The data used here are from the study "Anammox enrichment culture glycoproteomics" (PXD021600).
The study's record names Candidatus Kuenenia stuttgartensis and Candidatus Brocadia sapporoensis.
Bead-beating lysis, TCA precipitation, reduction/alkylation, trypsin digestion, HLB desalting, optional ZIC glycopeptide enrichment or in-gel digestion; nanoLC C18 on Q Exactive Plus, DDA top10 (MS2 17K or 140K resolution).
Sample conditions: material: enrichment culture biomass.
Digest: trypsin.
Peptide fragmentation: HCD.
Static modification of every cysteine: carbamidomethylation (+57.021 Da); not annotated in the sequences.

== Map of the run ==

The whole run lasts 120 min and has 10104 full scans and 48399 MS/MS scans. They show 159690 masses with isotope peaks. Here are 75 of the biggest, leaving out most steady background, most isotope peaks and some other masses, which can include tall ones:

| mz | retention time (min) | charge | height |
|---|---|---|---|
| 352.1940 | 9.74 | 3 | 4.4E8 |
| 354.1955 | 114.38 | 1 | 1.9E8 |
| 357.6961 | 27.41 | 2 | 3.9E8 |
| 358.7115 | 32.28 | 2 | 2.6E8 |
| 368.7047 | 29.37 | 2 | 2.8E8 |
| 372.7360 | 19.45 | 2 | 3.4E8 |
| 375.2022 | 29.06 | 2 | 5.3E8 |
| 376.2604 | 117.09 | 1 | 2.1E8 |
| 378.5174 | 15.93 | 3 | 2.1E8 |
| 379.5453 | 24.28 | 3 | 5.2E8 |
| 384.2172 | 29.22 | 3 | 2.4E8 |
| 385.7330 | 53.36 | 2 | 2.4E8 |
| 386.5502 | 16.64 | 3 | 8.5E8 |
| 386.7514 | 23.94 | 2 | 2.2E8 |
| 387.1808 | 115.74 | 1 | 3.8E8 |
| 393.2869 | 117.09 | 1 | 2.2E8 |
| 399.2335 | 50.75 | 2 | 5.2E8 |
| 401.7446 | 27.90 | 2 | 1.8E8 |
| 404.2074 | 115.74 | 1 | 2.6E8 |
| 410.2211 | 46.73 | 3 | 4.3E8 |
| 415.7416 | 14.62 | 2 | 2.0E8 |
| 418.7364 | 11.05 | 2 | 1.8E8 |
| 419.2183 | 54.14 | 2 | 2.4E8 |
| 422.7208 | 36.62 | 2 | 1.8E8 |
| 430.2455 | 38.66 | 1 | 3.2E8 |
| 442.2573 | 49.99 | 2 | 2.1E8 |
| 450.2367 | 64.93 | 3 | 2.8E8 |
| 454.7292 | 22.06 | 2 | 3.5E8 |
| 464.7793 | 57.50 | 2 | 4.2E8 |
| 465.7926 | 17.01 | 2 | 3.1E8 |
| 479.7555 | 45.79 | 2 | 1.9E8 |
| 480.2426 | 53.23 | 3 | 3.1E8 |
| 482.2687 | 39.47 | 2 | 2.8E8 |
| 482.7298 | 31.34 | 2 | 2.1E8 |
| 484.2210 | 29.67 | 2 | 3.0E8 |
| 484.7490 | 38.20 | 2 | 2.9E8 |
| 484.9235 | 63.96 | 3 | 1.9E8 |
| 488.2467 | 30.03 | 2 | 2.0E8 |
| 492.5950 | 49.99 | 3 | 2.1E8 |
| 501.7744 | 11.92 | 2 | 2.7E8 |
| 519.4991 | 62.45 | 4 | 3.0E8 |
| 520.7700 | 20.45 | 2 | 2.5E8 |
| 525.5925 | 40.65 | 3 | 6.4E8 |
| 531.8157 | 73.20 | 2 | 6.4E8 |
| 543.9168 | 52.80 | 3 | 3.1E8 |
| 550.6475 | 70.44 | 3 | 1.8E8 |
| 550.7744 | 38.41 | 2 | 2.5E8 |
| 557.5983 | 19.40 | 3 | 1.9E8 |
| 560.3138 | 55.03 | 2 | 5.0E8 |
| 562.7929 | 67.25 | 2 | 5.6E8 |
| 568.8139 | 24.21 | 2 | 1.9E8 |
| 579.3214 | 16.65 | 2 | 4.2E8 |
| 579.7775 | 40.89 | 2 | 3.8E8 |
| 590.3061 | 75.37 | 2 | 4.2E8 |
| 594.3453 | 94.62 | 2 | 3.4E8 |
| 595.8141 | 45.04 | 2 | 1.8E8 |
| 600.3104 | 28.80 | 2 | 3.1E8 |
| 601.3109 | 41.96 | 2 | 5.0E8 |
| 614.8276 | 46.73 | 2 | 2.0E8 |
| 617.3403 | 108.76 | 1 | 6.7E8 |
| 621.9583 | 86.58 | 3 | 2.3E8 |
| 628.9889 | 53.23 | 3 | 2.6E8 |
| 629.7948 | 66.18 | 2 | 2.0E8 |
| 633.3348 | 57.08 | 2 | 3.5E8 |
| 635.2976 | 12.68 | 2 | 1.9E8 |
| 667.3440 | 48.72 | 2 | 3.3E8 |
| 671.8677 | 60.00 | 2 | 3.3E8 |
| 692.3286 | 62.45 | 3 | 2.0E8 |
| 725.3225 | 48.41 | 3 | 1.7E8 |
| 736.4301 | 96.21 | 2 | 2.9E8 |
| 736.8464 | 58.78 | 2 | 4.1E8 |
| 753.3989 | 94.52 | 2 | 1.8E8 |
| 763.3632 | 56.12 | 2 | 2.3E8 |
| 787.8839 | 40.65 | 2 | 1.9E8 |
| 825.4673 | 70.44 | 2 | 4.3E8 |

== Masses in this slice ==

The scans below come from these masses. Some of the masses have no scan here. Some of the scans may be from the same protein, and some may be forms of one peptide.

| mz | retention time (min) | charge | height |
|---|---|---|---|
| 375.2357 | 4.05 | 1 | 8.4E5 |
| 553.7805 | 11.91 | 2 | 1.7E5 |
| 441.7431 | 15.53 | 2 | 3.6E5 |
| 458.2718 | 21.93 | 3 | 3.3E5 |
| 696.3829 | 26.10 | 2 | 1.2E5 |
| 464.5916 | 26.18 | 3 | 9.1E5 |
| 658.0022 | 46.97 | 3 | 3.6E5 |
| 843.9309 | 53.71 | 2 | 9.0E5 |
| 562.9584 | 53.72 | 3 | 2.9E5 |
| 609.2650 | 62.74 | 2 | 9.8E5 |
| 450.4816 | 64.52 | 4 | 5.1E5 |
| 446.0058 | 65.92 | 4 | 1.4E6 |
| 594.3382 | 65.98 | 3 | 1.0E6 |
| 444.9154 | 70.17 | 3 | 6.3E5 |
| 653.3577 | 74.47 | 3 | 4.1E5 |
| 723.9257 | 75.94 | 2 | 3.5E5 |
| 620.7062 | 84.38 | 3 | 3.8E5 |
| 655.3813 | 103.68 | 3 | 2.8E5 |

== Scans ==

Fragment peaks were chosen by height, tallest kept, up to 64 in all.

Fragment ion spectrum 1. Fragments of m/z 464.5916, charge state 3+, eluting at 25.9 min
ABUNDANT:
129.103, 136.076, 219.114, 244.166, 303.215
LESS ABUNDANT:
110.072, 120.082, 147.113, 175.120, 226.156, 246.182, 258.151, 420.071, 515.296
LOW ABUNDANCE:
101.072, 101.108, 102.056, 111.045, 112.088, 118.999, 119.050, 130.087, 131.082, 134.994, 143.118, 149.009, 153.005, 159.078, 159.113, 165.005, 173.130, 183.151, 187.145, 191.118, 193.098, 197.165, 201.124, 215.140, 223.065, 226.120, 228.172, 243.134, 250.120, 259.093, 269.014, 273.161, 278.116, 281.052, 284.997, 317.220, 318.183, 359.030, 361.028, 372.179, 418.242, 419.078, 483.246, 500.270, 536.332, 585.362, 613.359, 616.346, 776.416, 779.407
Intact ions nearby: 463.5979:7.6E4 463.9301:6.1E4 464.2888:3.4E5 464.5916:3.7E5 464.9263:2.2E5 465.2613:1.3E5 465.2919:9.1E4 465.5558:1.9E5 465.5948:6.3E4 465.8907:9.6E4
Peak assignments:
| m/z | ion |
|---|---|
| 175.120 | y1 |
| 303.215 | y2 |
| 418.242 | y3 |
| 515.296 | y4 |
| 258.151 | y4^2 |
| 616.346 | y5 |
| 779.407 | y6 |
| 500.270 | b4 |
| 613.359 | b5 |
| 776.416 | b6 |
| 483.246 | b4-NH3 |
| 101.108 | a1 |
| 585.362 | a5 |
| 372.179 | internal LEE |
| 102.056 | imm(E) |
| 112.088 | imm(R-NH3) |
| 136.076 | imm(Y) |
Hits:
- KLEEIYTPDKR, probability 0.99
Source protein: Proline--tRNA ligase (proS, Q1Q7M8, Kuenenia stuttgartiensis)

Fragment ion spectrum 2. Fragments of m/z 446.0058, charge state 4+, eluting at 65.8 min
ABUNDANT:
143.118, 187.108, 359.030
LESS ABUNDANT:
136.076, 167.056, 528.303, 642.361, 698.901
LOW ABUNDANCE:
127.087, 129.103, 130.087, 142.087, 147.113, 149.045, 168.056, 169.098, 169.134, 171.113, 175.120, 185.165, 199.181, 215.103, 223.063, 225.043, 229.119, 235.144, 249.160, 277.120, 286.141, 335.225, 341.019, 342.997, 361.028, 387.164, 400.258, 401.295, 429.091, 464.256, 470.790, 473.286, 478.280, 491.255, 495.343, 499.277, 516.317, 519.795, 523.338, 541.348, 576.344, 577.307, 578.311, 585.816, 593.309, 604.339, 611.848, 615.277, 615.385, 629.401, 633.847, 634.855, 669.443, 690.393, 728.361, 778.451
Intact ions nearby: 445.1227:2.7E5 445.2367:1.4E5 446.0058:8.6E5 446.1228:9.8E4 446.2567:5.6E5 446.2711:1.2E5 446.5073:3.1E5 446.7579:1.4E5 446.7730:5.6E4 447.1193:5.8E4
Peak assignments:
| m/z | ion |
|---|---|
| 147.113 | y1 |
| 400.258 | y4 |
| 669.443 | y6 |
| 335.225 | y6^2 |
| 470.790 | y8^2 |
| 528.303 | y9^2 |
| 585.816 | y10^2 |
| 642.361 | y11^2 |
| 698.901 | y12^2 |
| 171.113 | b2 |
| 286.141 | b3 |
| 129.103 | y1-H2O |
| 130.087 | y1-NH3 |
| 519.795 | y9-NH3^2 |
| 577.307 | y10-NH3^2 |
| 633.847 | y11-NH3^2 |
| 690.393 | y12-NH3^2 |
| 143.118 | a2 |
| 387.164 | internal DDR |
Hits:
- GIDVLLDDRDLRPGVK, probability 0.99
Source protein: Proline--tRNA ligase (proS, Q1Q7M8, Kuenenia stuttgartiensis)

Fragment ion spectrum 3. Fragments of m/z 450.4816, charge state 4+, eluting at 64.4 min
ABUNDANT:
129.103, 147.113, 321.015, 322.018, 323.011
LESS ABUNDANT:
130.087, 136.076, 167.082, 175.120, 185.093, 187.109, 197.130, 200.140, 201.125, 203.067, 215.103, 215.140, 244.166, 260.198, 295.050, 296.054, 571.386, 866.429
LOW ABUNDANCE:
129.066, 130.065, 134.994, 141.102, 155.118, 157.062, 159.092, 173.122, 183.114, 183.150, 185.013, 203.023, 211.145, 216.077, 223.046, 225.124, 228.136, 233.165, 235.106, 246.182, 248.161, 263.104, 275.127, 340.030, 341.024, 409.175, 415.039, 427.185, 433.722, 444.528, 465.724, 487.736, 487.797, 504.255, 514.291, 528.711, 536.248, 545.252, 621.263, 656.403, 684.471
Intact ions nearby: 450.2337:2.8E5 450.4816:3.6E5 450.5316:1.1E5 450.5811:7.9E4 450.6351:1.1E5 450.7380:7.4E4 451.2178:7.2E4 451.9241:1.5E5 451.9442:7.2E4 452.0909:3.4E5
Peak assignments:
| m/z | ion |
|---|---|
| 147.113 | y1 |
| 246.182 | y2 |
| 866.429 | y7 |
| 433.722 | y7^2 |
| 129.103 | y1-H2O |
| 130.087 | y1-NH3 |
| 225.124 | b2-H2O |
| 427.185 | b4-H2O |
| 215.140 | a2 |
Hits:
- EISDFLNISQHHMVK selected as M+1, probability 0.60
Source protein: Proline--tRNA ligase (proS, Q1Q7M8, Kuenenia stuttgartiensis), if the peptide is right

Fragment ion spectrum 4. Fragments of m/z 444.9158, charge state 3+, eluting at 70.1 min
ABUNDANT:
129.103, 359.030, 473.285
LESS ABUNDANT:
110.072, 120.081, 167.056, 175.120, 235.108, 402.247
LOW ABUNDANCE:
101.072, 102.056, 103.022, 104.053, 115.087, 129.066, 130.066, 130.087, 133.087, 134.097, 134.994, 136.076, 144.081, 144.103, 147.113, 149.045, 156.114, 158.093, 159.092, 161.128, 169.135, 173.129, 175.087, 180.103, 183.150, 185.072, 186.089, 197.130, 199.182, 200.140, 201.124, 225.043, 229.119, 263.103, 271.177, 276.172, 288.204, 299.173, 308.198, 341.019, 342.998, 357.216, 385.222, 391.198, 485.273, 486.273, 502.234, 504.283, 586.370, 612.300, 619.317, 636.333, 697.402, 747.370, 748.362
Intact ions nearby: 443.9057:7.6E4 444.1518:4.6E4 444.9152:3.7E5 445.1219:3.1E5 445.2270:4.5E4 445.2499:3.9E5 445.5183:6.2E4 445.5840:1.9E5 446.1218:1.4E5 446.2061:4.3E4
Peak assignments:
| m/z | ion |
|---|---|
| 175.120 | y1 |
| 288.204 | y2 |
| 402.247 | y3 |
| 473.285 | y4 |
| 586.370 | y5 |
| 263.103 | b2 |
| 391.198 | b3 |
| 504.283 | b4 |
| 619.317 | b5 |
| 747.370 | b6 |
| 158.093 | y1-NH3 |
| 271.177 | y2-NH3 |
| 385.222 | y3-NH3 |
| 697.402 | y6-NH3 |
| 486.273 | b4-H2O |
| 235.108 | a2 |
| 299.173 | internal IAN |
| 357.216 | internal KID |
| 485.273 | internal KIDQ |
| 101.072 | imm(Q) |
| 120.081 | imm(F) |
Hits:
- DFKIDQIANIR, probability 0.99
Source protein: Proline--tRNA ligase (proS, Q1Q7M8, Kuenenia stuttgartiensis)

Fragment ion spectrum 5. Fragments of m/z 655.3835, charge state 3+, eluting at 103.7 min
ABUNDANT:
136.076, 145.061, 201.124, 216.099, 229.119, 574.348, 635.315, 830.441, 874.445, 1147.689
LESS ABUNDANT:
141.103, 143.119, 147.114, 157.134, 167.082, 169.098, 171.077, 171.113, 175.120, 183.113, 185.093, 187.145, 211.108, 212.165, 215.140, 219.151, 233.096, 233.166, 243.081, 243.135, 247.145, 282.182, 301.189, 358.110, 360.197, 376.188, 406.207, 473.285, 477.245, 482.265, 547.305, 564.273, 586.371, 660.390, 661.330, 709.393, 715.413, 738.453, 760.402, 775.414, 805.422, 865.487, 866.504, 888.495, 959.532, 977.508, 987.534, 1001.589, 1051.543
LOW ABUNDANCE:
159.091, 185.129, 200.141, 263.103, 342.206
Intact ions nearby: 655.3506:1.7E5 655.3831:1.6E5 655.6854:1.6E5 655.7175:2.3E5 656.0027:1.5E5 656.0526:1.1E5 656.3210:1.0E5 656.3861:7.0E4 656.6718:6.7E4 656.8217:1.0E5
Peak assignments:
| m/z | ion |
|---|---|
| 147.114 | y1 |
| 187.145 | y3^2 |
| 738.453 | y6 |
| 1147.689 | y10 |
| 574.348 | y10^2 |
| 145.061 | b2 |
| 216.099 | b3 |
Hits:
- SGAIEVFLPALQHLDLLK, probability 0.90
Source protein: Proline--tRNA ligase (proS, Q1Q7M8, Kuenenia stuttgartiensis)
Apparently also in the isolation window: EVIGLQDGFTTGLASAGSSR [z=3] - y1 175.120, b2 229.119, b3 342.206, y4 406.207, y5 477.245, y6 564.273, y7 635.315, y9 805.422

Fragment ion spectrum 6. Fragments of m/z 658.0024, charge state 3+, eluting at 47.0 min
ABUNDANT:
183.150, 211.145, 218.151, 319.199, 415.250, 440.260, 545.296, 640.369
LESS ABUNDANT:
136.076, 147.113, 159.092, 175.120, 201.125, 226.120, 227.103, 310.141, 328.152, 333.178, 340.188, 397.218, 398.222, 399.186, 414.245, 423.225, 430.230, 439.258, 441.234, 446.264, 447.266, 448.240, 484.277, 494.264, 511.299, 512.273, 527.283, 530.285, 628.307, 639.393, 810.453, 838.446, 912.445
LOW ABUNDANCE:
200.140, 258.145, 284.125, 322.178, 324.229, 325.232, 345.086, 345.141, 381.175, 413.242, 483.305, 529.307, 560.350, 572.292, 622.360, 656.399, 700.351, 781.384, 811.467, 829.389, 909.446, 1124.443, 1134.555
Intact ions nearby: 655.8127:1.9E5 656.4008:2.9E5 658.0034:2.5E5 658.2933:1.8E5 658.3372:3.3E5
Peak assignments:
| m/z | ion |
|---|---|
| 175.120 | y1 |
| 781.384 | y6 |
| 909.446 | y7 |
| 1134.555 | y9 |
| 628.307 | b6 |
| 838.446 | b8 |
| 810.453 | a8 |
| 136.076 | imm(Y) |
Hits:
- ERAEAAPLPQQENYSLR, probability 0.90
Source protein: Proline--tRNA ligase (proS, Q1Q7M8, Kuenenia stuttgartiensis)

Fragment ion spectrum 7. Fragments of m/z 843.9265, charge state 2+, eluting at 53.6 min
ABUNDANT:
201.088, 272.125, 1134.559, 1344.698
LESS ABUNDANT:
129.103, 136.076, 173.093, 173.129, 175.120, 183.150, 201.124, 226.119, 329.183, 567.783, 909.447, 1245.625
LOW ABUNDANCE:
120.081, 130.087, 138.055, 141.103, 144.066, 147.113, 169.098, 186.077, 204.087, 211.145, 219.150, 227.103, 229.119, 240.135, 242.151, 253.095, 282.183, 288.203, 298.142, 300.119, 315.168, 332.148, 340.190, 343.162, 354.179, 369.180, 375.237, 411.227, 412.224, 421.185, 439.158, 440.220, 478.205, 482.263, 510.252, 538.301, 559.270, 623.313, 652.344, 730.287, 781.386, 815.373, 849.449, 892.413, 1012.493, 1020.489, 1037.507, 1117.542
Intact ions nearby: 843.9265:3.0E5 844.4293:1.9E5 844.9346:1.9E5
Compared with scan 6, this peptide measures about 285.15 Da lighter. The peaks in common include scan 6's y1, y6, y7 and y9. Shifted by that mass: that scan's b6 to 343.162 (b4 here).
Peak assignments:
| m/z | ion |
|---|---|
| 175.120 | y1 |
| 288.203 | y2 |
| 375.237 | y3 |
| 538.301 | y4 |
| 652.344 | y5 |
| 781.386 | y6 |
| 909.447 | y7 |
| 1037.507 | y8 |
| 1134.559 | y9 |
| 567.783 | y9^2 |
| 1344.698 | y11 |
| 201.088 | b2 |
| 272.125 | b3 |
| 343.162 | b4 |
| 440.220 | b5 |
| 892.413 | y7-NH3 |
| 1020.489 | y8-NH3 |
| 510.252 | y8-H2O^2 |
| 1117.542 | y9-NH3 |
| 559.270 | y9-NH3^2 |
| 173.093 | a2 |
| 315.168 | a4 |
| 412.224 | a5 |
| 141.103 | internal AP-CO |
| 169.098 | internal AP |
| 173.129 | internal SL-CO |
| 183.150 | internal PL-CO |
| 201.124 | internal SL |
| 211.145 | internal PL |
| 226.119 | internal PQ |
| 240.135 | internal AAP |
| 282.183 | internal APL |
| 354.179 | internal PQQ |
| 369.180 | internal EAAP |
| 136.076 | imm(Y) |
Hits:
- AEAAPLPQQENYSLR, probability 0.99
Source protein: Proline--tRNA ligase (proS, Q1Q7M8, Kuenenia stuttgartiensis)

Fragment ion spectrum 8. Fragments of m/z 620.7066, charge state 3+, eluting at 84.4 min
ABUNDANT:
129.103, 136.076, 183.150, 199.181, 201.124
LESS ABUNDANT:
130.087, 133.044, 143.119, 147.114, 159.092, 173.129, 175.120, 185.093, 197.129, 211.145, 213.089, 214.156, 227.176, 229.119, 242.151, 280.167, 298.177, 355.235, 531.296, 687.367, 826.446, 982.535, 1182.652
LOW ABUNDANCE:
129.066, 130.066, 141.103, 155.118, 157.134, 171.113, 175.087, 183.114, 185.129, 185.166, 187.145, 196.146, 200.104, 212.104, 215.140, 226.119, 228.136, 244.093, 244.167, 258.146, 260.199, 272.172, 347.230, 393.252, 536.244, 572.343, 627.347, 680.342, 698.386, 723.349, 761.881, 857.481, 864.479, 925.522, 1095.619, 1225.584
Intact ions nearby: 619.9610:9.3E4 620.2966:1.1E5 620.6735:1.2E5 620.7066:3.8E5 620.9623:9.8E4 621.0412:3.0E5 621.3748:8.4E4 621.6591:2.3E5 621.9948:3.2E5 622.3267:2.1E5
Peak assignments:
| m/z | ion |
|---|---|
| 147.114 | y1 |
| 260.199 | y2 |
| 627.347 | y5 |
| 698.386 | y6 |
| 826.446 | y8 |
| 925.522 | y9 |
| 982.535 | y10 |
| 1095.619 | y11 |
| 1182.652 | y12 |
| 227.176 | b2 |
| 355.235 | b3 |
| 129.103 | y1-H2O |
| 130.087 | y1-NH3 |
| 199.181 | a2 |
| 200.104 | internal GAA |
| 228.136 | internal VGA |
| 258.146 | internal SIG |
| 280.167 | internal PIS-H2O |
| 298.177 | internal PIS |
Hits:
- IIQLPISIGVGAATHEIK, probability 0.99
Source protein: Putative membrane protein (KsCSTR_19800, Q1Q2M3, Kuenenia stuttgartiensis)

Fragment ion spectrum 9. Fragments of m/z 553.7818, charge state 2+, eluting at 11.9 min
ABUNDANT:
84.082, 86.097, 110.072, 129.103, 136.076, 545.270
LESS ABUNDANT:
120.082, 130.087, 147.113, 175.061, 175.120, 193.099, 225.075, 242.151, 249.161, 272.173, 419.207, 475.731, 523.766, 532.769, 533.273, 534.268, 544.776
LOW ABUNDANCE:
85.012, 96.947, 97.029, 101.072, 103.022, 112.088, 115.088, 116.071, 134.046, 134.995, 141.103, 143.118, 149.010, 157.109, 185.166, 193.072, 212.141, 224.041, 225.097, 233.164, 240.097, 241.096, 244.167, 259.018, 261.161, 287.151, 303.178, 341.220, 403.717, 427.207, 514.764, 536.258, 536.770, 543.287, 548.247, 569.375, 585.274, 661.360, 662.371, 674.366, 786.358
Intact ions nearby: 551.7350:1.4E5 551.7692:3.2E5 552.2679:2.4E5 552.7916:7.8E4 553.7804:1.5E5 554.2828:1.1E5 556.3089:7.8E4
Peak assignments:
| m/z | ion |
|---|---|
| 175.120 | y1 |
| 272.173 | y2 |
| 419.207 | b3 |
| 548.247 | b4 |
| 157.109 | y1-H2O |
| 786.358 | y6-NH3 |
| 287.151 | b2-NH3 |
| 544.776 | parent-H2O^2 |
| 545.270 | parent-NH3^2 |
| 112.088 | imm(R-NH3) |
| 120.082 | imm(F) |
Hits:
- FRDEMRPR, probability 0.60
Source protein: Proline--tRNA ligase (proS, Q1Q7M8, Kuenenia stuttgartiensis), if the peptide is right

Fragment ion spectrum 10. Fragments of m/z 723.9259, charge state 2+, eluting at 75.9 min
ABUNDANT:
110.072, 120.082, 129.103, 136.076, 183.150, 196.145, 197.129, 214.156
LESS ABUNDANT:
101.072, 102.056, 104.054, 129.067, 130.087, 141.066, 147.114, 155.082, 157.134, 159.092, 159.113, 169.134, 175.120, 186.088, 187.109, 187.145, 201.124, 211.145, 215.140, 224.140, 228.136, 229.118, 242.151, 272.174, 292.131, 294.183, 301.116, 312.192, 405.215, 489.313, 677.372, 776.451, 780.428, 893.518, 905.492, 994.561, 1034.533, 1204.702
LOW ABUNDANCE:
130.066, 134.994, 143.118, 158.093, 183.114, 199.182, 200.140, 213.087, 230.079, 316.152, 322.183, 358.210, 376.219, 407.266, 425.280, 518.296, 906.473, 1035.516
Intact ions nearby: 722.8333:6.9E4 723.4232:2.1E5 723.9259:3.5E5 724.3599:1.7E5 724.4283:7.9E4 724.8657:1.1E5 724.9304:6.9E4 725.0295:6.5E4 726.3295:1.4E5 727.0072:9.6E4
Peak assignments:
| m/z | ion |
|---|---|
| 147.114 | y1 |
| 376.219 | y3 |
| 780.428 | y6 |
| 893.518 | y7 |
| 994.561 | y8 |
| 1204.702 | y10 |
| 242.151 | b2 |
| 129.103 | y1-H2O |
| 130.087 | y1-NH3 |
| 358.210 | y3-H2O |
| 224.140 | b2-H2O |
| 101.072 | a1 |
| 214.156 | a2 |
| 294.183 | internal PIT-H2O |
| 312.192 | internal PIT |
| 405.215 | internal LYQ |
| 425.280 | internal LPIT |
| 518.296 | internal LYQI |
| 136.076 | imm(Y) |
Hits:
- QLPITLYQIQTK selected as M+1, probability 0.99
Source protein: Proline--tRNA ligase (proS, Q1Q7M8, Kuenenia stuttgartiensis)

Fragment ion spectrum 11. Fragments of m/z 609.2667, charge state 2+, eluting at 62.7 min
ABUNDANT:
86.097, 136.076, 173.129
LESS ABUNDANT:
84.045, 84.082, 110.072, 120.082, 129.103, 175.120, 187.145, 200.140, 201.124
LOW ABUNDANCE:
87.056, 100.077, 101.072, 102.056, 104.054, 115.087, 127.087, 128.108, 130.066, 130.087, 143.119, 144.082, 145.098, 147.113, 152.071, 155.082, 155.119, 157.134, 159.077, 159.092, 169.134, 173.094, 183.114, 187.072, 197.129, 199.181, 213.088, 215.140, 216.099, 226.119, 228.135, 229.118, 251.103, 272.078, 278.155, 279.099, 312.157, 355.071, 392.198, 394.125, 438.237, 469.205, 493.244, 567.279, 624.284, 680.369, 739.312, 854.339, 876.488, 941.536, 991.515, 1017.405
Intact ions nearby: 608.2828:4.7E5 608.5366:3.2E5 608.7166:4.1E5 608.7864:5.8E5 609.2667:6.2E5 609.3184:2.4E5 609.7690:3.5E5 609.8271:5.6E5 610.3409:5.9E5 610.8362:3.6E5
Peak assignments:
| m/z | ion |
|---|---|
| 147.113 | y1 |
| 278.155 | y2 |
| 392.198 | y3 |
| 493.244 | y4 |
| 624.284 | y5 |
| 739.312 | y6 |
| 854.339 | y7 |
| 1017.405 | y8 |
| 201.124 | b2 |
| 129.103 | y1-H2O |
| 130.087 | y1-NH3 |
| 183.114 | b2-H2O |
| 173.129 | a2 |
| 216.099 | internal TN |
| 251.103 | internal YD-CO |
| 279.099 | internal YD |
| 394.125 | internal YDD |
| 84.082 | imm(K-NH3) |
| 86.097 | imm(L/I) |
| 87.056 | imm(N) |
| 104.054 | imm(M) |
| 136.076 | imm(Y) |
Hits:
- SIYDDMTNMK, probability 0.99
Source protein: Proline--tRNA ligase (proS, Q1Q7M8, Kuenenia stuttgartiensis)

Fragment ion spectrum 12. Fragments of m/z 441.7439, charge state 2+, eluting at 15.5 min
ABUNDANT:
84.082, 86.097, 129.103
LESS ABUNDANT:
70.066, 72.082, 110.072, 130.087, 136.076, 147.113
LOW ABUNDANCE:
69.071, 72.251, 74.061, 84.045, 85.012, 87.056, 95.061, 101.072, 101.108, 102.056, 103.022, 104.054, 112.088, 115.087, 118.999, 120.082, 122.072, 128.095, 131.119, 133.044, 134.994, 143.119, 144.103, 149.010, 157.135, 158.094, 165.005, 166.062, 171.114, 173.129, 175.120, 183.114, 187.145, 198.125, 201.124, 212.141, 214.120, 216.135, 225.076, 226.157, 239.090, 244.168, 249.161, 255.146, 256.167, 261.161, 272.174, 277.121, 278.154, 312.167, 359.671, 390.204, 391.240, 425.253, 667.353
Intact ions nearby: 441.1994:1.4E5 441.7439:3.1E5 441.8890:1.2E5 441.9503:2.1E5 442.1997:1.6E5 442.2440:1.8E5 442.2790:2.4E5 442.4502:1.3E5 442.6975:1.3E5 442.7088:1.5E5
Peak assignments:
| m/z | ion |
|---|---|
| 147.113 | y1 |
| 278.154 | y2 |
| 391.240 | y3 |
| 667.353 | y5 |
| 216.135 | b2 |
| 129.103 | y1-H2O |
| 130.087 | y1-NH3 |
| 198.125 | b2-H2O |
| 390.204 | internal EFI |
| 84.045 | imm(E-H2O) |
| 84.082 | imm(K-NH3) |
| 86.097 | imm(L/I) |
| 101.108 | imm(K) |
| 102.056 | imm(E) |
| 104.054 | imm(M) |
| 120.082 | imm(F) |
Hits:
- SKEFIMK, probability 0.95
Source protein: Proline--tRNA ligase (proS, Q1Q7M8, Kuenenia stuttgartiensis)

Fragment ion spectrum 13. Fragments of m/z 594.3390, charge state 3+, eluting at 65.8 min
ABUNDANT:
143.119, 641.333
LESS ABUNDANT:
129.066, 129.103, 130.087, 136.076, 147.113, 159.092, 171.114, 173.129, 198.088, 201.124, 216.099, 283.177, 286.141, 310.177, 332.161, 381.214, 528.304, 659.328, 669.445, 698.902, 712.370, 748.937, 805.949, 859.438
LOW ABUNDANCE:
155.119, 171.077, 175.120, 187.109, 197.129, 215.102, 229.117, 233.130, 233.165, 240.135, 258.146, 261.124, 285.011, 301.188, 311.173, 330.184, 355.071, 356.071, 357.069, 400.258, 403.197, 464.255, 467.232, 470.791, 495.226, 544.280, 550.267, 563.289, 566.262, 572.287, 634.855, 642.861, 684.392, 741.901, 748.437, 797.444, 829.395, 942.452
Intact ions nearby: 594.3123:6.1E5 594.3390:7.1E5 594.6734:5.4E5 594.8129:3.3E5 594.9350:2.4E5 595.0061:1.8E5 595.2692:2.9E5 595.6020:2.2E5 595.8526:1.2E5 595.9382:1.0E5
Same neutral mass as scan 2, in a different charge state and at about the same time. Shared peaks include scan 2's b2, b3, y1, y4, y6, y8^2, y9^2 and y12^2.
Peak assignments:
| m/z | ion |
|---|---|
| 147.113 | y1 |
| 400.258 | y4 |
| 669.445 | y6 |
| 470.791 | y8^2 |
| 528.304 | y9^2 |
| 698.902 | y12^2 |
| 748.437 | y13^2 |
| 805.949 | y14^2 |
| 171.114 | b2 |
| 286.141 | b3 |
| 129.103 | y1-H2O |
| 130.087 | y1-NH3 |
| 797.444 | y14-NH3^2 |
| 143.119 | a2 |
| 258.146 | a3 |
| 748.937 | y13^2 13C |
Hits:
- GIDVLLDDRDLRPGVK, probability 0.99
Source protein: Proline--tRNA ligase (proS, Q1Q7M8, Kuenenia stuttgartiensis)

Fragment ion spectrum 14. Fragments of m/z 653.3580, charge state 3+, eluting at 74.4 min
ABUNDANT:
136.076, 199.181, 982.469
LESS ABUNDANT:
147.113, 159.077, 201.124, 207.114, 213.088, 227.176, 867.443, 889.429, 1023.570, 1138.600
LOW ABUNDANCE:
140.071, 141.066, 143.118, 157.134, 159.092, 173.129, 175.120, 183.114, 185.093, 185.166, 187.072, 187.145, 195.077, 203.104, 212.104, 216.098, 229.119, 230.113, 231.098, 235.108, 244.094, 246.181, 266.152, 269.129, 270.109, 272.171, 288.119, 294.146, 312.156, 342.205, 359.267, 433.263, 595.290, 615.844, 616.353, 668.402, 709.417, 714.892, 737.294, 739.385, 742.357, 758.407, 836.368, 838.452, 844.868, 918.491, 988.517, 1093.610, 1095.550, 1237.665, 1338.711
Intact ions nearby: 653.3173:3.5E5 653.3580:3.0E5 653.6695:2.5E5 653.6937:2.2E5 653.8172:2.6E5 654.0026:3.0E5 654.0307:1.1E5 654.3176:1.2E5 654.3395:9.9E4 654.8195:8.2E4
Peak assignments:
| m/z | ion |
|---|---|
| 147.113 | y1 |
| 246.181 | y2 |
| 359.267 | y3 |
| 1093.610 | y9 |
| 615.844 | y10^2 |
| 714.892 | y12^2 |
| 758.407 | y13^2 |
| 231.098 | b2 |
| 213.088 | b2-H2O |
| 312.156 | b3-H2O |
| 203.104 | a2 |
| 342.205 | internal EVI |
| 136.076 | imm(Y) |
Hits:
- ETVLSPTHEEVITYIVK, probability 0.99
Source protein: Proline--tRNA ligase (proS, Q1Q7M8, Kuenenia stuttgartiensis)
Apparently also in the isolation window: DATQFFTSTMR [z=2] - y1 175.120, b2 187.072, b3 288.119, y5 595.290, y6 742.357, y7 889.429

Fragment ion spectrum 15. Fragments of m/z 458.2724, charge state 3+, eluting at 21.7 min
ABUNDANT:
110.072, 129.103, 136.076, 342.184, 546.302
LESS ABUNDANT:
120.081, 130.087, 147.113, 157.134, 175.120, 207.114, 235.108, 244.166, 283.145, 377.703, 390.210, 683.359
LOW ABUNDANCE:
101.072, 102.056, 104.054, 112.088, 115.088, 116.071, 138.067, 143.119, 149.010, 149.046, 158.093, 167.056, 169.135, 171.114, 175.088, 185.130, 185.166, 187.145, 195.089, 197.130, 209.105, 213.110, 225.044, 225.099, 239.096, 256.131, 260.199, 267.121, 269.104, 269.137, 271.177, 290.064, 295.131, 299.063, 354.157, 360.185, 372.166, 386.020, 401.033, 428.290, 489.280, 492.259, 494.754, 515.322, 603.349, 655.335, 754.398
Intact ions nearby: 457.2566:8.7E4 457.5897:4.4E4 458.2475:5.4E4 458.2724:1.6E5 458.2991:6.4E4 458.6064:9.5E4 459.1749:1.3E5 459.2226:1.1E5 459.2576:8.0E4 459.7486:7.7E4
Peak assignments:
| m/z | ion |
|---|---|
| 147.113 | y1 |
| 260.199 | y2 |
| 428.290 | y4 |
| 515.322 | y5 |
| 129.103 | y1-H2O |
| 130.087 | y1-NH3 |
| 102.056 | imm(E) |
| 112.088 | imm(R-NH3) |
| 120.081 | imm(F) |
Hits:
- TFRKEPVSPALK, probability 0.90
Source protein: Putative membrane protein (KsCSTR_19800, Q1Q2M3, Kuenenia stuttgartiensis)

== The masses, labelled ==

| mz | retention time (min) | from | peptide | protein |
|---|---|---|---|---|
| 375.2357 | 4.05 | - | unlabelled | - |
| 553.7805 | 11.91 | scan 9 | FRDEMRPR (uncertain) | proS, if the peptide is right |
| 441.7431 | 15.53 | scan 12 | SKEFIMK | proS |
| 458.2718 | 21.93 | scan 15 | TFRKEPVSPALK | Putative membrane protein (Q1Q2M3) |
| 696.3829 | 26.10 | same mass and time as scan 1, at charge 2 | KLEEIYTPDKR | proS |
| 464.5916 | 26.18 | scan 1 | KLEEIYTPDKR | proS |
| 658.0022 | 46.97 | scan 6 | ERAEAAPLPQQENYSLR | proS |
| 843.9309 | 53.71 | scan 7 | AEAAPLPQQENYSLR | proS |
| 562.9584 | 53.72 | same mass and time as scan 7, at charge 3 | AEAAPLPQQENYSLR | proS |
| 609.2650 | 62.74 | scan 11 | SIYDDMTNMK | proS |
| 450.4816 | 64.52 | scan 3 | EISDFLNISQHHMVK selected as M+1 (uncertain) | proS, if the peptide is right |
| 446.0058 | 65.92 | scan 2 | GIDVLLDDRDLRPGVK | proS |
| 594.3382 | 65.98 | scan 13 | GIDVLLDDRDLRPGVK | proS |
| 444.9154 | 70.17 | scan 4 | DFKIDQIANIR | proS |
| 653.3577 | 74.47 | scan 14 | ETVLSPTHEEVITYIVK | proS |
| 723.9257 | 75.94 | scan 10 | QLPITLYQIQTK selected as M+1 | proS |
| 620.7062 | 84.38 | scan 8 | IIQLPISIGVGAATHEIK | Putative membrane protein (Q1Q2M3) |
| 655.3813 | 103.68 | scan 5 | SGAIEVFLPALQHLDLLK | proS |

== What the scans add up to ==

- Scans 1, 2, 4, 5, 6, 7, 10, 11, 12, 13 and 14: 10 peptides of Proline--tRNA ligase (proS, Q1Q7M8, Kuenenia stuttgartiensis). These scans cover residues 64-81, 103-119, 127-138, 152-158, 234-261, 373-383 and 489-514 of its 576 residues. Scans 3 and 9 may belong here too.
- Scans 8 and 15: 2 peptides of Putative membrane protein (KsCSTR_19800, Q1Q2M3, Kuenenia stuttgartiensis). These scans cover residues 128-139 and 255-272 of its 285 residues.